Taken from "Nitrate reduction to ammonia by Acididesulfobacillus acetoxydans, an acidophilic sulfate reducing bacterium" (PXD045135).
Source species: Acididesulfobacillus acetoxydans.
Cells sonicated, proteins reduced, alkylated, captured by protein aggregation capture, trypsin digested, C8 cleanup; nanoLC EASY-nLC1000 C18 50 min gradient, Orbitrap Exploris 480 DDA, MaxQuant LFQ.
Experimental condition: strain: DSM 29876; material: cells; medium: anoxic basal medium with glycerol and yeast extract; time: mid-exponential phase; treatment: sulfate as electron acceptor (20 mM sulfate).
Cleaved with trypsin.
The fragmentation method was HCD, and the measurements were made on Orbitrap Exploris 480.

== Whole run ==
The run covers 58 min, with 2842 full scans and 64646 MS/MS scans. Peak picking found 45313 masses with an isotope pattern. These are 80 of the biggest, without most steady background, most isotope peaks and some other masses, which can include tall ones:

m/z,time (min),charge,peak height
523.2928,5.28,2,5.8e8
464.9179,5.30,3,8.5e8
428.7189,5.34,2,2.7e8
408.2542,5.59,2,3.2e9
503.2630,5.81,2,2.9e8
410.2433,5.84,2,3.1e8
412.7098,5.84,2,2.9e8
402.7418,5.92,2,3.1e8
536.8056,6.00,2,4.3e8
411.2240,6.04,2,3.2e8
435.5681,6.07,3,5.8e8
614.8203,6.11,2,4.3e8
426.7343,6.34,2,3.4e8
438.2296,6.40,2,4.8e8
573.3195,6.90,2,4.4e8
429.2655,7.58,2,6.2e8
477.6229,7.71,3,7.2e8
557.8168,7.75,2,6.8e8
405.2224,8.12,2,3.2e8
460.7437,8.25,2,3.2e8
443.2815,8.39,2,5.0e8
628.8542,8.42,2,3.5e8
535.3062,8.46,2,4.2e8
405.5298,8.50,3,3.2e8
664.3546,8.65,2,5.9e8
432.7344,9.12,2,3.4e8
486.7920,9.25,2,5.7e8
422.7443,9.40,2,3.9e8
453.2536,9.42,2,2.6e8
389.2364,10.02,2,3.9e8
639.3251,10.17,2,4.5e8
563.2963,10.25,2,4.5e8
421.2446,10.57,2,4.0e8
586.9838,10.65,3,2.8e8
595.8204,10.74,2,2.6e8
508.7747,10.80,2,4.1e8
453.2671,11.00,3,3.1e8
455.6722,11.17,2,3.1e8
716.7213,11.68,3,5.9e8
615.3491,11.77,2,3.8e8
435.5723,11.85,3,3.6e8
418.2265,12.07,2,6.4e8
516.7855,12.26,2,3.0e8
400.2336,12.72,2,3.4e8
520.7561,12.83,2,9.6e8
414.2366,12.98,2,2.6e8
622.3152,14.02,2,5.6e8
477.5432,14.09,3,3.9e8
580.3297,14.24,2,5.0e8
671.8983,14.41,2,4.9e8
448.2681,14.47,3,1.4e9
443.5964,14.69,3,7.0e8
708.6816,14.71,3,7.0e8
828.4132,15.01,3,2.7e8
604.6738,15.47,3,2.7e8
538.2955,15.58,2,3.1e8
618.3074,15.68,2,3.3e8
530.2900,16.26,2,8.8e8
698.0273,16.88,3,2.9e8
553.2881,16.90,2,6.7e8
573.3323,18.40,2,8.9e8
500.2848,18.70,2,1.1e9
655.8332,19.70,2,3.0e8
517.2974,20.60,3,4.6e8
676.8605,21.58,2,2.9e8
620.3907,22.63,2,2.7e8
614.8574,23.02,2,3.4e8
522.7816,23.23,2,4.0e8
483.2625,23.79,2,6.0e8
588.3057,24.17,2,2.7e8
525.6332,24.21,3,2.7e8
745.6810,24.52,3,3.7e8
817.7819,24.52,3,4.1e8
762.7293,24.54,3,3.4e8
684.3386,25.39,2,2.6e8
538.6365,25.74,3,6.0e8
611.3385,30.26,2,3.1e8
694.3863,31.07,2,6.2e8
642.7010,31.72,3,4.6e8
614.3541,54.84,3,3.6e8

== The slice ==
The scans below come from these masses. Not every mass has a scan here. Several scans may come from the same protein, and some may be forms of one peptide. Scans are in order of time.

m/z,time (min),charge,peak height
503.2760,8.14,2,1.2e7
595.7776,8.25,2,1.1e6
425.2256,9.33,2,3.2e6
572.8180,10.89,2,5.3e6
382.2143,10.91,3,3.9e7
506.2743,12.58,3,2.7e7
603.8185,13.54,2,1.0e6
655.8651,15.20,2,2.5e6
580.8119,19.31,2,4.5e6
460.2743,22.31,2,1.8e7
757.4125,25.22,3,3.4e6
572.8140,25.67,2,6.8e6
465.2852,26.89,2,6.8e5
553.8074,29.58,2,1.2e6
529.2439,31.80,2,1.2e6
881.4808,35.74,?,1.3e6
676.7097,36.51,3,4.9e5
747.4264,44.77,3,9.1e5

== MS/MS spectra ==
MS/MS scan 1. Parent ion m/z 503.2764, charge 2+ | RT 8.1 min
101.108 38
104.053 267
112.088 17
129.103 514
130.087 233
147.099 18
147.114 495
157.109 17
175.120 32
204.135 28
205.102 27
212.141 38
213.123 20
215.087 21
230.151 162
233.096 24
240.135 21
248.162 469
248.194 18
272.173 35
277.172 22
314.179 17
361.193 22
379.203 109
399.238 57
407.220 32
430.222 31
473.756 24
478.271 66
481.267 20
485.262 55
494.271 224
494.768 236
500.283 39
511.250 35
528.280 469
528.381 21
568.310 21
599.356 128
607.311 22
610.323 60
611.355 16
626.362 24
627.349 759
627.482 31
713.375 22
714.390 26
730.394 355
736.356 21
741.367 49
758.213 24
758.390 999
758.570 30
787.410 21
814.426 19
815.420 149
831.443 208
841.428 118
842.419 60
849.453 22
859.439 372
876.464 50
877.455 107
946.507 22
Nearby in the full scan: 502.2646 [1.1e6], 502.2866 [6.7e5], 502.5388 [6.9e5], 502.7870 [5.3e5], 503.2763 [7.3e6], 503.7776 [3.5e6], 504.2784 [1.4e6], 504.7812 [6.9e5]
Assignment: RIEEVMTK, 99%
From: Inosine-5'-monophosphate dehydrogenase (guaB, A0A8S0VY11)
Peak annotations: 147.114 is y1+ +K; 248.162 is y2+ +T; 379.203 is y3+ +M; 478.271 is y4+ +V; 607.311 is y5+ +E; 736.356 is y6+ +E; 399.238 is b3+ +RIE; 528.280 is b4+ +E; 627.349 is b5+ +V; 314.179 is b5++; 758.390 is b6+ +M; 859.439 is b7+ +T; 430.222 is b7++; 129.103 is y1-H2O+; 130.087 is y1-NH3+; 230.151 is y2-H2O+; 361.193 is y3-H2O+; 511.250 is b4-NH3+; 610.323 is b5-NH3+; 741.367 is b6-NH3+; 841.428 is b7-H2O+; 842.419 is b7-NH3+; 500.283 is a4+; 599.356 is a5+; 730.394 is a6+; 831.443 is a7+; 494.271 is p-H2O++; 494.768 is p-NH3++; 205.102 is int MT-CO; 215.087 is int MT-H2O; 233.096 is int MT; 101.108 is immonium K; 104.053 is immonium M; 112.088 is immonium R-NH3

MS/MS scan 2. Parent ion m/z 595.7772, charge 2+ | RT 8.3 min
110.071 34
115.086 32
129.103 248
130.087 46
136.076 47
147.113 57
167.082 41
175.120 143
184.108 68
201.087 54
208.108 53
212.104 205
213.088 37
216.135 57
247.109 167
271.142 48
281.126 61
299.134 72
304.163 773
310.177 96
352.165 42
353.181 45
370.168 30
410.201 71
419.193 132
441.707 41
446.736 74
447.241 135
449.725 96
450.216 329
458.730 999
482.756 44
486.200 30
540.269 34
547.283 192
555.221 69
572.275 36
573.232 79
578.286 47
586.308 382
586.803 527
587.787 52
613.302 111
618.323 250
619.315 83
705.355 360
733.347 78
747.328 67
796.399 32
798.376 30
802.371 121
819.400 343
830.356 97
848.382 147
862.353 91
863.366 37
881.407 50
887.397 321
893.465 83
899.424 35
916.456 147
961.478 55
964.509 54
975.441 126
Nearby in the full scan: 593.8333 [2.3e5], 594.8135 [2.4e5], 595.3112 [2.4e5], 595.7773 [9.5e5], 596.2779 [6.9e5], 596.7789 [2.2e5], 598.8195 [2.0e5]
Assignment: [-17.0265]-QYPNSAKDER, 99%
From: Inosine-5'-monophosphate dehydrogenase (guaB, A0A8S0VY11)
Peak annotations: 175.120 is y1+ +R; 304.163 is y2+ +E; 419.193 is y3+ +D; 547.283 is y4+ +K; 618.323 is y5+ +A; 705.355 is y6+ +S; 353.181 is y6++; 819.400 is y7+ +N; 410.201 is y7++; 916.456 is y8+ +P; 458.730 is y8++; 486.200 is b4+; 573.232 is b5+ +S; 887.397 is b8+ +AKD; 802.371 is y7-NH3+; 899.424 is y8-NH3+; 449.725 is y8-H2O++; 450.216 is y8-NH3++; 555.221 is b5-H2O+; 247.109 is a2+; 184.108 is int PN-CO; 212.104 is int PN; 281.126 is int PNS-H2O; 299.134 is int PNS; 136.076 is immonium Y

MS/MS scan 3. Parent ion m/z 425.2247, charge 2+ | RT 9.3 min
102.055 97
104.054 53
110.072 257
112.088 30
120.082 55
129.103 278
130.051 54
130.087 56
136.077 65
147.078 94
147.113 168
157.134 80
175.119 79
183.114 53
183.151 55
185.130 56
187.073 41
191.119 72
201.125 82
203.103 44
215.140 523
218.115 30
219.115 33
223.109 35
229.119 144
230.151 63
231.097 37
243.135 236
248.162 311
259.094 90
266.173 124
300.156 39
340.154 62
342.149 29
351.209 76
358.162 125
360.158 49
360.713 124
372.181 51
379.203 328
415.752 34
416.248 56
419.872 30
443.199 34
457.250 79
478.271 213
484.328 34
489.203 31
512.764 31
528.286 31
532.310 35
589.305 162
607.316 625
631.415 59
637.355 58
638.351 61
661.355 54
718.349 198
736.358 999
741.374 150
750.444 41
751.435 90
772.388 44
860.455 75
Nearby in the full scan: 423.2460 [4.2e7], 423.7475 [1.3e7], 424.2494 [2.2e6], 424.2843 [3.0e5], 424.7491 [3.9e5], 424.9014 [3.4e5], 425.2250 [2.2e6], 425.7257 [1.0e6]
Compared with scan 1, this peptide measures about 156.10 Da lighter. Recurring here: scan 1's y1+, y2+, y3+, y4+, y5+ and y6+. Moved by the same mass: that scan's b3+ to 243.135 (b2+ here), b4+ to 372.181 (b3+ here).
Assignment: IEEVMTK, 99%
From: Inosine-5'-monophosphate dehydrogenase (guaB, A0A8S0VY11)
Peak annotations: 147.113 is y1+ +K; 248.162 is y2+ +T; 379.203 is y3+ +M; 478.271 is y4+ +V; 607.316 is y5+ +E; 736.358 is y6+ +E; 243.135 is b2+ +IE; 372.181 is b3+ +E; 129.103 is y1-H2O+; 130.087 is y1-NH3+; 230.151 is y2-H2O+; 589.305 is y5-H2O+; 718.349 is y6-H2O+; 215.140 is a2+; 231.097 is int EE-CO; 259.094 is int EE; 340.154 is int EEV-H2O; 342.149 is int EVM-H2O; 358.162 is int EEV; 360.158 is int EVM; 489.203 is int EEVM; 102.055 is immonium E; 104.054 is immonium M
Likely interfering peptide: LDALAQEGAKEK, 3+, precursor 424.90. Ions: 229.119 is b2+; 300.156 is b3+; 532.310 is y5+; 661.355 is y6+; 860.455 is y8+

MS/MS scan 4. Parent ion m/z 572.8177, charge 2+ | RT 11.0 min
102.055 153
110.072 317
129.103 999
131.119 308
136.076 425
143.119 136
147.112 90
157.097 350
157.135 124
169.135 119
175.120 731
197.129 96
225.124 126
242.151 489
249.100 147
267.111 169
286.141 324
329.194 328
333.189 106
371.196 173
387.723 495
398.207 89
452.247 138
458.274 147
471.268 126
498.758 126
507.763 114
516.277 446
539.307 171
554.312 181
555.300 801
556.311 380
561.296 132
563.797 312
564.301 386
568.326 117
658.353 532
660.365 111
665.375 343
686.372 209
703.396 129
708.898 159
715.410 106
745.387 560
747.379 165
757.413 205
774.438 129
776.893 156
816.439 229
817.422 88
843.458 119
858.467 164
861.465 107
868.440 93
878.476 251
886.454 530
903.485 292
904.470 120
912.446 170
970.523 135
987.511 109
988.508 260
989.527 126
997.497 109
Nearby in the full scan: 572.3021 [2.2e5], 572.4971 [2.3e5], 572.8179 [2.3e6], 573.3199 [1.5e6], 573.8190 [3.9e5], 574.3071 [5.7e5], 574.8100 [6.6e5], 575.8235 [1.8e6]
Assignment: LQEAFARPGR, 99%
From: Tryptophan synthase alpha chain (trpA, A0A8S0WGP0)
Peak annotations: 175.120 is y1+ +R; 329.194 is y3+ +PG; 703.396 is y6+ +FAR; 774.438 is y7+ +A; 387.723 is y7++; 903.485 is y8+ +E; 452.247 is y8++; 516.277 is y9++ +Q; 242.151 is b2+ +LQ; 371.196 is b3+ +E; 816.439 is b7+; 970.523 is b9+ +PG; 539.307 is y5-NH3+; 686.372 is y6-NH3+; 757.413 is y7-NH3+; 886.454 is y8-NH3+; 507.763 is y9-NH3++; 225.124 is b2-NH3+; 564.301 is p-NH3++; 102.055 is immonium E

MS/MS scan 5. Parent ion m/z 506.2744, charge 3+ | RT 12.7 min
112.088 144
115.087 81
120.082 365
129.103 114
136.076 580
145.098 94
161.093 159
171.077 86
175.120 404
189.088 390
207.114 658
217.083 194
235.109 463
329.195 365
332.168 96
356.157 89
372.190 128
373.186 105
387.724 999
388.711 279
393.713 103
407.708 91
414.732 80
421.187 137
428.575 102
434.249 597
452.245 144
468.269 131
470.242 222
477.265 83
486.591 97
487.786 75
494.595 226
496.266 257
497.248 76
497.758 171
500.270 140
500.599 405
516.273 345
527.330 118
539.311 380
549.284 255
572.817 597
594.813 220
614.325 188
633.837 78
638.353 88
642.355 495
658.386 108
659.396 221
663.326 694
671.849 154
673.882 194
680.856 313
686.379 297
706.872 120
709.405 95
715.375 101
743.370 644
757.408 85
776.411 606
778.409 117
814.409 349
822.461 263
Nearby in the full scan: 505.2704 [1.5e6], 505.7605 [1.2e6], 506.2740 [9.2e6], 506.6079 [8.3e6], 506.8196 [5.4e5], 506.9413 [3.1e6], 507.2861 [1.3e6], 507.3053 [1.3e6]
Relative to scan 4, the neutral mass is about 372.18 Da heavier. Recurring here: scan 4's y1+, y3+, y7++, y8++ and y9++. Shifted by that mass: scan 4's b2+ to 614.325 (b5+ here), b3+ to 743.370 (b6+ here).
Assignment: SERLQEAFARPGR, 99%
From: Tryptophan synthase alpha chain (trpA, A0A8S0WGP0)
Peak annotations: 175.120 is y1+ +R; 329.195 is y3+ +PG; 387.724 is y7++; 452.245 is y8++ +E; 516.273 is y9++ +Q; 572.817 is y10++ +L; 434.249 is y11+++ +R; 477.265 is y12+++ +E; 217.083 is b2+ +SE; 373.186 is b3+ +R; 614.325 is b5+ +LQ; 743.370 is b6+ +E; 372.190 is b6++; 814.409 is b7+ +A; 407.708 is b7++; 594.813 is b10++ +FAR; 671.849 is b12++ +PG; 468.269 is y4-NH3+; 539.311 is y5-NH3+; 686.379 is y6-NH3+; 757.408 is y7-NH3+; 642.355 is y11-NH3++; 706.872 is y12-NH3++; 356.157 is b3-NH3+; 189.088 is a2+; 715.375 is a6+; 500.270 is p-H2O+++; 500.599 is p-NH3+++; 112.088 is immonium R-NH3; 120.082 is immonium F

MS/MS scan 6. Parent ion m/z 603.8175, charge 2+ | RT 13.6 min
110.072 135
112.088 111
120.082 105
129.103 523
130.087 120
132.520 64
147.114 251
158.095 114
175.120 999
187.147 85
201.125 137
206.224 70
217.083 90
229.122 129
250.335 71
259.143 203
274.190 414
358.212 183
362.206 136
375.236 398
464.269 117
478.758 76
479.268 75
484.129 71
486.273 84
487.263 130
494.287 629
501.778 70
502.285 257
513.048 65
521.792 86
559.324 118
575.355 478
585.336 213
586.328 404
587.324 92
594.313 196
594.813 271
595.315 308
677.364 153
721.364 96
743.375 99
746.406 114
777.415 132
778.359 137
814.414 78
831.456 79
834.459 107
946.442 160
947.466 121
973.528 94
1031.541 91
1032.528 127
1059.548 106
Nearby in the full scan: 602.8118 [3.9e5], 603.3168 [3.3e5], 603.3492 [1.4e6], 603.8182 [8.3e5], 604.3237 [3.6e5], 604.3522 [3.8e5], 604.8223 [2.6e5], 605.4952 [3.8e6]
Against scan 5, the neutral mass is about 310.18 Da lighter. Shared peaks include that scan's b2+, b6+, b7+ and y1+.
Assignment: SERLQEAFAR, 99%
From: Tryptophan synthase alpha chain (trpA, A0A8S0WGP0)
Peak annotations: 175.120 is y1+ +R; 464.269 is y4+ +AFA; 721.364 is y6+ +QE; 834.459 is y7+ +L; 217.083 is b2+ +SE; 486.273 is b4+ +RL; 743.375 is b6+ +QE; 814.414 is b7+ +A; 1032.528 is b9+ +FA; 158.095 is y1-NH3+; 973.528 is y8-NH3+; 487.263 is y8-NH3++; 594.813 is p-H2O++; 595.315 is p-NH3++; 112.088 is immonium R-NH3; 120.082 is immonium F

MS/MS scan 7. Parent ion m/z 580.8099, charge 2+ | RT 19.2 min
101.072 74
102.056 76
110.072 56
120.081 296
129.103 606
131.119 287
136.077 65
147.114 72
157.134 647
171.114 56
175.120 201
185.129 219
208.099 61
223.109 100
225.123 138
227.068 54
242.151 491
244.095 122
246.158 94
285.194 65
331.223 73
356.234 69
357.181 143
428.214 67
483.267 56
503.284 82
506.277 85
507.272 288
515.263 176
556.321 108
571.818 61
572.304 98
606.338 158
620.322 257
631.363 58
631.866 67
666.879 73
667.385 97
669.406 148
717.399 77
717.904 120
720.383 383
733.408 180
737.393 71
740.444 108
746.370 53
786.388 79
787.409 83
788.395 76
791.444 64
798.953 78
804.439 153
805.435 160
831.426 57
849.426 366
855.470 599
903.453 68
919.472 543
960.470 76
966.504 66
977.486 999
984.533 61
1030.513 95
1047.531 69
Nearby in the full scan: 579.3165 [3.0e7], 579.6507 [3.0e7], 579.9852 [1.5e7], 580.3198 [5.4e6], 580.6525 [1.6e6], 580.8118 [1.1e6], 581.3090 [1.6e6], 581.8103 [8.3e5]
Assignment: IQDALNLM[+15.9949]AR, 99%
From: Inosine-5'-monophosphate dehydrogenase (guaB, A0A8S0VY11)
Peak annotations: 175.120 is y1+ +R; 246.158 is y2+ +A; 506.277 is y4+ +LM[+15.9949]; 620.322 is y5+ +N; 733.408 is y6+ +L; 804.439 is y7+ +A; 919.472 is y8+ +D; 1047.531 is y9+ +Q; 242.151 is b2+ +IQ; 357.181 is b3+ +D; 428.214 is b4+ +A; 556.321 is y5-CH4SO+; 669.406 is y6-CH4SO+; 740.444 is y7-CH4SO+; 855.470 is y8-CH4SO+; 1030.513 is y9-NH3+; 515.263 is y9-H2O++; 225.123 is b2-NH3+; 572.304 is p-NH3++; 101.072 is immonium Q; 805.435 is y7+ isotope

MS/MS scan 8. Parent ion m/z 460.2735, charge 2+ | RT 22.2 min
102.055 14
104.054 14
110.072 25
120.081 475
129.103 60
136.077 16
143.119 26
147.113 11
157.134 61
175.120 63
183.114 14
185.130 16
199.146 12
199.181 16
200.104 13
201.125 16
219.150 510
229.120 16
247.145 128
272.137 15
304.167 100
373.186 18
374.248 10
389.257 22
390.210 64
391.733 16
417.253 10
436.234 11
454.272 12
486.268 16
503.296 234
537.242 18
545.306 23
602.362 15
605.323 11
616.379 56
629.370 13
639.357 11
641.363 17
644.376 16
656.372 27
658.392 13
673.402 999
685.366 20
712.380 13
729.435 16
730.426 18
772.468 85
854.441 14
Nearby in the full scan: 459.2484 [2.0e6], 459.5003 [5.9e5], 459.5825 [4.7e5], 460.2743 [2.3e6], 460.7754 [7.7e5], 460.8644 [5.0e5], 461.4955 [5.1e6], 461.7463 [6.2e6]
Assignment: FVGILTNR, 99%
From: Inosine-5'-monophosphate dehydrogenase (guaB, A0A8S0VY11)
Peak annotations: 175.120 is y1+ +R; 390.210 is y3+ +TN; 503.296 is y4+ +L; 616.379 is y5+ +I; 673.402 is y6+ +G; 772.468 is y7+ +V; 247.145 is b2+ +FV; 304.167 is b3+ +G; 417.253 is b4+ +I; 272.137 is y2-NH3+; 373.186 is y3-NH3+; 486.268 is y4-NH3+; 656.372 is y6-NH3+; 219.150 is a2+; 389.257 is a4+; 120.081 is immonium F

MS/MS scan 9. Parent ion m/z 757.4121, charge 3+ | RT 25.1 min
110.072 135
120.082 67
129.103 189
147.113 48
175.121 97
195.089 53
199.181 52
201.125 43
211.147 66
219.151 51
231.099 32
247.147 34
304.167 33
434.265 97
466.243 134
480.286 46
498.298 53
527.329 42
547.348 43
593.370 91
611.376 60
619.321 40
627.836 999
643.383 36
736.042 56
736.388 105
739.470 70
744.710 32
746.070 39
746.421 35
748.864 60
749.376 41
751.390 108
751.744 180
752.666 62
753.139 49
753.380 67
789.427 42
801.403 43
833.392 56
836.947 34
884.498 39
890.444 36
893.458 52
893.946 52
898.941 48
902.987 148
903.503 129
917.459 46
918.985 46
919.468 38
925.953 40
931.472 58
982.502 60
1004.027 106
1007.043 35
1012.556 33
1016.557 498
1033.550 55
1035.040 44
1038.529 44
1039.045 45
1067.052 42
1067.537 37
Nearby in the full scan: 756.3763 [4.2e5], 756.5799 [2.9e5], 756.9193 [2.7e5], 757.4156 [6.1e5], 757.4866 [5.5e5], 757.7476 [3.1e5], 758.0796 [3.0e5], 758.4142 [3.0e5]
Against scan 8, the neutral mass is about 1350.68 Da heavier. Recurring here: that scan's b2+, b3+ and y1+.
Assignment: FVGILTNRDLRFEKDYQR, 90%
From: Inosine-5'-monophosphate dehydrogenase (guaB, A0A8S0VY11)
Peak annotations: 175.121 is y1+ +R; 466.243 is y3+ +YQ; 627.836 is y9++; 1012.556 is y16++; 247.147 is b2+ +FV; 304.167 is b3+ +G; 1016.557 is b9+; 643.383 is b11++ +LR; 902.987 is b15++; 619.321 is y9-NH3++; 918.985 is y14-NH3++; 1004.027 is y16-NH3++; 884.498 is b8-NH3+; 836.947 is b14-NH3++; 219.151 is a2+; 751.390 is p-H2O+++; 751.744 is p-NH3+++; 120.082 is immonium F

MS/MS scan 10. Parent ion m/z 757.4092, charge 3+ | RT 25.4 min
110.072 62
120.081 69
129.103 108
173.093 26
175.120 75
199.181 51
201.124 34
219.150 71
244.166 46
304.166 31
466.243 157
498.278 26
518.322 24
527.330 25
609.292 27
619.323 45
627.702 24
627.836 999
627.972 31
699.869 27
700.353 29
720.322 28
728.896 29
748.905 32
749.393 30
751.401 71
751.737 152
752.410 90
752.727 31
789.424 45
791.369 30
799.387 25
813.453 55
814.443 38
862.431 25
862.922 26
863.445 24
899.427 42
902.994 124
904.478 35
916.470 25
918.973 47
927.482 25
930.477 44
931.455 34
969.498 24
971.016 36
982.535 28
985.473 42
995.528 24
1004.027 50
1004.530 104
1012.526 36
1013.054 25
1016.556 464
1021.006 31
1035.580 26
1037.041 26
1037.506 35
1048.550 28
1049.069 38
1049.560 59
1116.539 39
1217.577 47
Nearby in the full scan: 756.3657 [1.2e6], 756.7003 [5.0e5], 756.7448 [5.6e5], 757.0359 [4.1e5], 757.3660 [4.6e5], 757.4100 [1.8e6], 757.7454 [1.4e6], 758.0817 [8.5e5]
The same precursor as scan 9 and at about the same time. The peaks in common include that scan's b3+, b9+, b15++, y1+, y3+ and y9++.
Assignment: FVGILTNRDLRFEKDYQR, 90%
From: Inosine-5'-monophosphate dehydrogenase (guaB, A0A8S0VY11)
Peak annotations: 175.120 is y1+ +R; 466.243 is y3+ +YQ; 985.473 is y7+; 627.836 is y9++ +LR; 927.482 is y14++; 1012.526 is y16++ +GI; 304.166 is b3+ +FVG; 1016.556 is b9+; 902.994 is b15++; 1048.550 is b17++ +YQ; 619.323 is y9-NH3++; 862.431 is y13-NH3++; 918.973 is y14-NH3++; 1004.027 is y16-NH3++; 219.150 is a2+; 751.401 is p-H2O+++; 751.737 is p-NH3+++; 120.081 is immonium F; 1004.530 is y16-NH3++ isotope

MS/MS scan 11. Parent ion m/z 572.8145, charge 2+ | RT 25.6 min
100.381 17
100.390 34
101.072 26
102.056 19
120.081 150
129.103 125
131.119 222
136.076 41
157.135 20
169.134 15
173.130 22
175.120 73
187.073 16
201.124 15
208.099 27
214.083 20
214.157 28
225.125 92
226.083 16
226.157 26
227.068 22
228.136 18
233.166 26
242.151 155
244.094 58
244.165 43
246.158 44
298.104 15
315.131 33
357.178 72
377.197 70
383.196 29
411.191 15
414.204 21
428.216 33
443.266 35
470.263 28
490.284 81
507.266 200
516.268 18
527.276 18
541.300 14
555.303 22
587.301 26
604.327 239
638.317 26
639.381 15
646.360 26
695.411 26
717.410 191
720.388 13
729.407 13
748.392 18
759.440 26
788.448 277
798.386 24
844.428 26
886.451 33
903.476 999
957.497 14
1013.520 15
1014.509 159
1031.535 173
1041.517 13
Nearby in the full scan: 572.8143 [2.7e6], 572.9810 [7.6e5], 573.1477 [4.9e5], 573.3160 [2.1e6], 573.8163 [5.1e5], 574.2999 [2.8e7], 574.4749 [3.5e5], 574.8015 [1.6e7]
Against scan 7, the neutral mass is about 15.99 Da lighter. Recurring here: that scan's b2+, b3+, b4+, y1+ and y2+. Moved by the same mass: scan 7's y4+ to 490.284, y5+ to 604.327, y6+ to 717.410, y7+ to 788.448, y8+ to 903.476.
Assignment: IQDALNLMAR, 99%
From: Inosine-5'-monophosphate dehydrogenase (guaB, A0A8S0VY11)
Peak annotations: 175.120 is y1+ +R; 246.158 is y2+ +A; 377.197 is y3+ +M; 490.284 is y4+ +L; 604.327 is y5+ +N; 717.410 is y6+ +L; 788.448 is y7+ +A; 903.476 is y8+ +D; 1031.535 is y9+ +Q; 516.268 is y9++; 242.151 is b2+ +IQ; 357.178 is b3+ +D; 428.216 is b4+ +A; 541.300 is b5+ +L; 587.301 is y5-NH3+; 886.451 is y8-NH3+; 1013.520 is y9-H2O+; 1014.509 is y9-NH3+; 507.266 is y9-H2O++; 225.125 is b2-NH3+; 411.191 is b4-NH3+; 638.317 is b6-NH3+; 214.157 is a2+; 187.073 is int DA; 228.136 is int LN; 244.094 is int QD; 315.131 is int QDA; 414.204 is int DALN; 101.072 is immonium Q

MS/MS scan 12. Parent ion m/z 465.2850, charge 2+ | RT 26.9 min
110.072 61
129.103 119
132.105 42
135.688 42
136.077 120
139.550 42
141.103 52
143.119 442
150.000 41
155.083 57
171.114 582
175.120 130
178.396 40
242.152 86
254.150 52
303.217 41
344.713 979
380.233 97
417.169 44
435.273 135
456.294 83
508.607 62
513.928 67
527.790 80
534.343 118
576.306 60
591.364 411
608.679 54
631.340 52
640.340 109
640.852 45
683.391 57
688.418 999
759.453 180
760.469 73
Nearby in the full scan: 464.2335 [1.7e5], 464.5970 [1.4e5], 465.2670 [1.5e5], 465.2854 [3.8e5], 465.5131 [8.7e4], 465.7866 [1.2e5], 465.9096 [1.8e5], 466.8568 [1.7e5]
Assignment: GLAPGVFLR, 99%
From: 4Fe-4S ferredoxin-type, iron-sulphur binding domain protein (DEACI_1720, A0A8S0WQF6)
Peak annotations: 175.120 is y1+ +R; 435.273 is y3+ +FL; 534.343 is y4+ +V; 591.364 is y5+ +G; 688.418 is y6+ +P; 344.713 is y6++; 759.453 is y7+ +A; 380.233 is y7++; 171.114 is b2+ +GL; 242.152 is b3+ +A; 143.119 is a2+; 155.083 is int PG; 254.150 is int PGV

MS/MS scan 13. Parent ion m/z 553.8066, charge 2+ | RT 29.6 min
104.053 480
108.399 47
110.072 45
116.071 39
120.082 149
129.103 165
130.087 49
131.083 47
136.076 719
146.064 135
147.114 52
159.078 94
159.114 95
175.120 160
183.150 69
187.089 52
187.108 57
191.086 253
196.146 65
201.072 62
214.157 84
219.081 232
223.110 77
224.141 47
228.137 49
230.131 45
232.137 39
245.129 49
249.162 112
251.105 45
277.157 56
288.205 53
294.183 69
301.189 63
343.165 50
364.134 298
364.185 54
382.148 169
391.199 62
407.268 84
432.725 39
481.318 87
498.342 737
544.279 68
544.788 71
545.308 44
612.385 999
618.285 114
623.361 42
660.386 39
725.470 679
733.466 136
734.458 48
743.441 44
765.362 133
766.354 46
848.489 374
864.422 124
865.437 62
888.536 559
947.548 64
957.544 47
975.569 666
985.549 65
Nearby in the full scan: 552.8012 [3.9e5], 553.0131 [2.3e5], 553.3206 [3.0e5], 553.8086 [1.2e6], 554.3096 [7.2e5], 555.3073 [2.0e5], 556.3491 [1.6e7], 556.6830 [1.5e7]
Assignment: MSYLNPLLR, 99%
From: Tryptophan synthase alpha chain (trpA, A0A8S0WGP0)
Peak annotations: 175.120 is y1+ +R; 288.205 is y2+ +L; 498.342 is y4+ +PL; 612.385 is y5+ +N; 725.470 is y6+ +L; 888.536 is y7+ +Y; 975.569 is y8+ +S; 219.081 is b2+ +MS; 382.148 is b3+ +Y; 481.318 is y4-NH3+; 201.072 is b2-H2O+; 364.134 is b3-H2O+; 191.086 is a2+; 223.110 is int SY-CO; 228.137 is int LN; 249.162 is int YL-CO; 251.105 is int SY; 277.157 is int YL; 391.199 is int YLN; 104.053 is immonium M; 136.076 is immonium Y

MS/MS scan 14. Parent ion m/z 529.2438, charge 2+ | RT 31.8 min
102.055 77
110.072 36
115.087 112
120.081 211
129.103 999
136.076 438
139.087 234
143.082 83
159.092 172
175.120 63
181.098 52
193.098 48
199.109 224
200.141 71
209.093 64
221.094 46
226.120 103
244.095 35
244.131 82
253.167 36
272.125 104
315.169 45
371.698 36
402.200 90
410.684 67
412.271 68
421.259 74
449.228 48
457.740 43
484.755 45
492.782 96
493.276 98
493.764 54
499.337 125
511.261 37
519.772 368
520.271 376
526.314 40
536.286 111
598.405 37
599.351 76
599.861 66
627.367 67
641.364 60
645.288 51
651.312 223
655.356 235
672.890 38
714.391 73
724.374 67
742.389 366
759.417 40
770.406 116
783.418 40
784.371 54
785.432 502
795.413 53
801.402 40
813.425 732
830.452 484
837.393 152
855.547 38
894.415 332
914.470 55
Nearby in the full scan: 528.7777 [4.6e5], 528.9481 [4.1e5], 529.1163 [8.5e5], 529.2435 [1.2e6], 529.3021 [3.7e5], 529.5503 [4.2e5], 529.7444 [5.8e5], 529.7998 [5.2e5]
Assignment: YGWDDFVR, 99%
From: Tryptophan synthase alpha chain (trpA, A0A8S0WGP0)
Peak annotations: 175.120 is y1+ +R; 421.259 is y3+ +FV; 536.286 is y4+ +D; 651.312 is y5+ +D; 837.393 is y6+ +W; 894.415 is y7+ +G; 221.094 is b2+ +YG; 410.684 is y6-NH3++; 193.098 is a2+; 120.081 is immonium F; 136.076 is immonium Y; 159.092 is immonium W
Likely interfering peptide: LRLEEEFGGEVEKVPVKR, 4+, precursor 529.30. Ions: 499.337 is y4+; 598.405 is y5+; 641.364 is b5+; 770.406 is b6+; 855.547 is y7+

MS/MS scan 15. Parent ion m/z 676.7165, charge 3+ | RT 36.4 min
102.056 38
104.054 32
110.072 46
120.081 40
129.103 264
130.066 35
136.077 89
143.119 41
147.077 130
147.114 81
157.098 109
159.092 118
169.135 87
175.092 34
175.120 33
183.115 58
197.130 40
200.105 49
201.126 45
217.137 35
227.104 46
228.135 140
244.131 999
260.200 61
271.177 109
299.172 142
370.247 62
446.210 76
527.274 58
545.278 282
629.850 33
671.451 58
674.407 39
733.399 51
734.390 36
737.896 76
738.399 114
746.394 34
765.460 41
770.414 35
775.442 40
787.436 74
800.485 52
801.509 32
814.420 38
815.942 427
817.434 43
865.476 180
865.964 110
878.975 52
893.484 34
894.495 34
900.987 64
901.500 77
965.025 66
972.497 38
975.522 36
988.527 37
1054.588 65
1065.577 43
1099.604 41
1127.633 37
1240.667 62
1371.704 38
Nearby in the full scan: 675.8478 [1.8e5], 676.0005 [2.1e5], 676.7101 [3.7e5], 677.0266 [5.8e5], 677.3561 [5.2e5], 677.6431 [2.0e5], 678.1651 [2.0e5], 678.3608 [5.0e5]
Assignment: VGAAVGVTDDTIERAEALLK, 90%
From: Inosine-5'-monophosphate dehydrogenase (guaB, A0A8S0VY11)
Peak annotations: 147.114 is y1+ +K; 260.200 is y2+ +L; 629.850 is y11++; 737.896 is y13++ +TD; 787.436 is y14++ +V; 815.942 is y15++ +G; 865.476 is y16++ +V; 900.987 is y17++ +A; 965.025 is y19++ +GA; 157.098 is b2+ +VG; 228.135 is b3+ +A; 299.172 is b4+ +A; 770.414 is b9+; 129.103 is a2+; 271.177 is a4+; 200.105 is int GAA; 102.056 is immonium E; 738.399 is y13++ isotope

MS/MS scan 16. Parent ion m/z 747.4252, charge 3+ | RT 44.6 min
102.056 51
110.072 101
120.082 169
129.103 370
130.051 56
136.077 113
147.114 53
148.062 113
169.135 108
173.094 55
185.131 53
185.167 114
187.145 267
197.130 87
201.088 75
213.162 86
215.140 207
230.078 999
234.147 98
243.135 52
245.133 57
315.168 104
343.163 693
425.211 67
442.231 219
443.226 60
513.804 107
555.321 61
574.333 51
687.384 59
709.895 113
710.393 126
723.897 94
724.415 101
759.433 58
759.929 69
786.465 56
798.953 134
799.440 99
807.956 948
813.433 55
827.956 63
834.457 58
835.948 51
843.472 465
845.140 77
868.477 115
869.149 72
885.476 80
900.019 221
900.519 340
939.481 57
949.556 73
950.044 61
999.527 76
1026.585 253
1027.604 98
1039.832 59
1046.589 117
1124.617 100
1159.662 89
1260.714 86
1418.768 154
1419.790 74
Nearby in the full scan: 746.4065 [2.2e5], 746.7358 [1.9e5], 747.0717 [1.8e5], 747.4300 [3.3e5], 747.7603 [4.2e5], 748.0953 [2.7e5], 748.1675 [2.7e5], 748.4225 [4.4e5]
Assignment: DNLVIAPVGTTLEEAKELLSK, 99%
From: Inosine-5'-monophosphate dehydrogenase (guaB, A0A8S0VY11)
Peak annotations: 147.114 is y1+ +K; 234.147 is y2+ +S; 1046.589 is y9+; 1159.662 is y10+ +L; 1260.714 is y11+ +T; 1418.768 is y13+ +GT; 709.895 is y13++; 759.433 is y14++ +V; 807.956 is y15++ +P; 843.472 is y16++ +A; 900.019 is y17++ +I; 949.556 is y18++ +V; 230.078 is b2+ +DN; 343.163 is b3+ +L; 442.231 is b4+ +V; 555.321 is b5+ +I; 129.103 is y1-H2O+; 900.519 is y8-NH3+; 798.953 is y15-H2O++; 799.440 is y15-NH3++; 425.211 is b4-NH3+; 315.168 is a3+; 169.135 is int PV-CO; 173.094 is int EA-CO; 185.131 is int IA; 185.167 is int LV-CO; 187.145 is int TL-CO; 197.130 is int PV; 201.088 is int EA; 213.162 is int LV; 215.140 is int TL; 243.135 is int LE; 102.056 is immonium E; 710.393 is y13++ isotope; 759.929 is y14++ isotope

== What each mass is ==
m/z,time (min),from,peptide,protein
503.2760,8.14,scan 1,RIEEVMTK,guaB
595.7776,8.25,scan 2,[-17.0265]-QYPNSAKDER,guaB
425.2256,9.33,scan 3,IEEVMTK,guaB
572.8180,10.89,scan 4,LQEAFARPGR,trpA
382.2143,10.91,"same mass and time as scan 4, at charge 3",LQEAFARPGR,trpA
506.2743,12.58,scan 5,SERLQEAFARPGR,trpA
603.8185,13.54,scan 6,SERLQEAFAR,trpA
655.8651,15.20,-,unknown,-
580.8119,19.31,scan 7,IQDALNLM[+15.9949]AR,guaB
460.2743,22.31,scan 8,FVGILTNR,guaB
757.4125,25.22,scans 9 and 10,FVGILTNRDLRFEKDYQR,guaB
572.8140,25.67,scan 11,IQDALNLMAR,guaB
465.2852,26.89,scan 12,GLAPGVFLR,"4Fe-4S ferredoxin-type, iron-sulphur binding domain protein (A0A8S0WQF6)"
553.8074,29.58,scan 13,MSYLNPLLR,trpA
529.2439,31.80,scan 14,YGWDDFVR,trpA
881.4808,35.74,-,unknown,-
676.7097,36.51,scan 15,VGAAVGVTDDTIERAEALLK,guaB
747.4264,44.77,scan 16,DNLVIAPVGTTLEEAKELLSK,guaB

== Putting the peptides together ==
- Scans 1, 2, 3, 7, 8, 9, 10, 11, 15 and 16: 8 peptides of Inosine-5'-monophosphate dehydrogenase (guaB, A0A8S0VY11). These scans cover residues 107-116, 130-176, 205-214 and 219-238 of its 483 residues.
- Scans 4, 5, 6, 13 and 14: 5 peptides of Tryptophan synthase alpha chain (trpA, A0A8S0WGP0). These scans cover residues 2-14 and 99-115 of its 279 residues.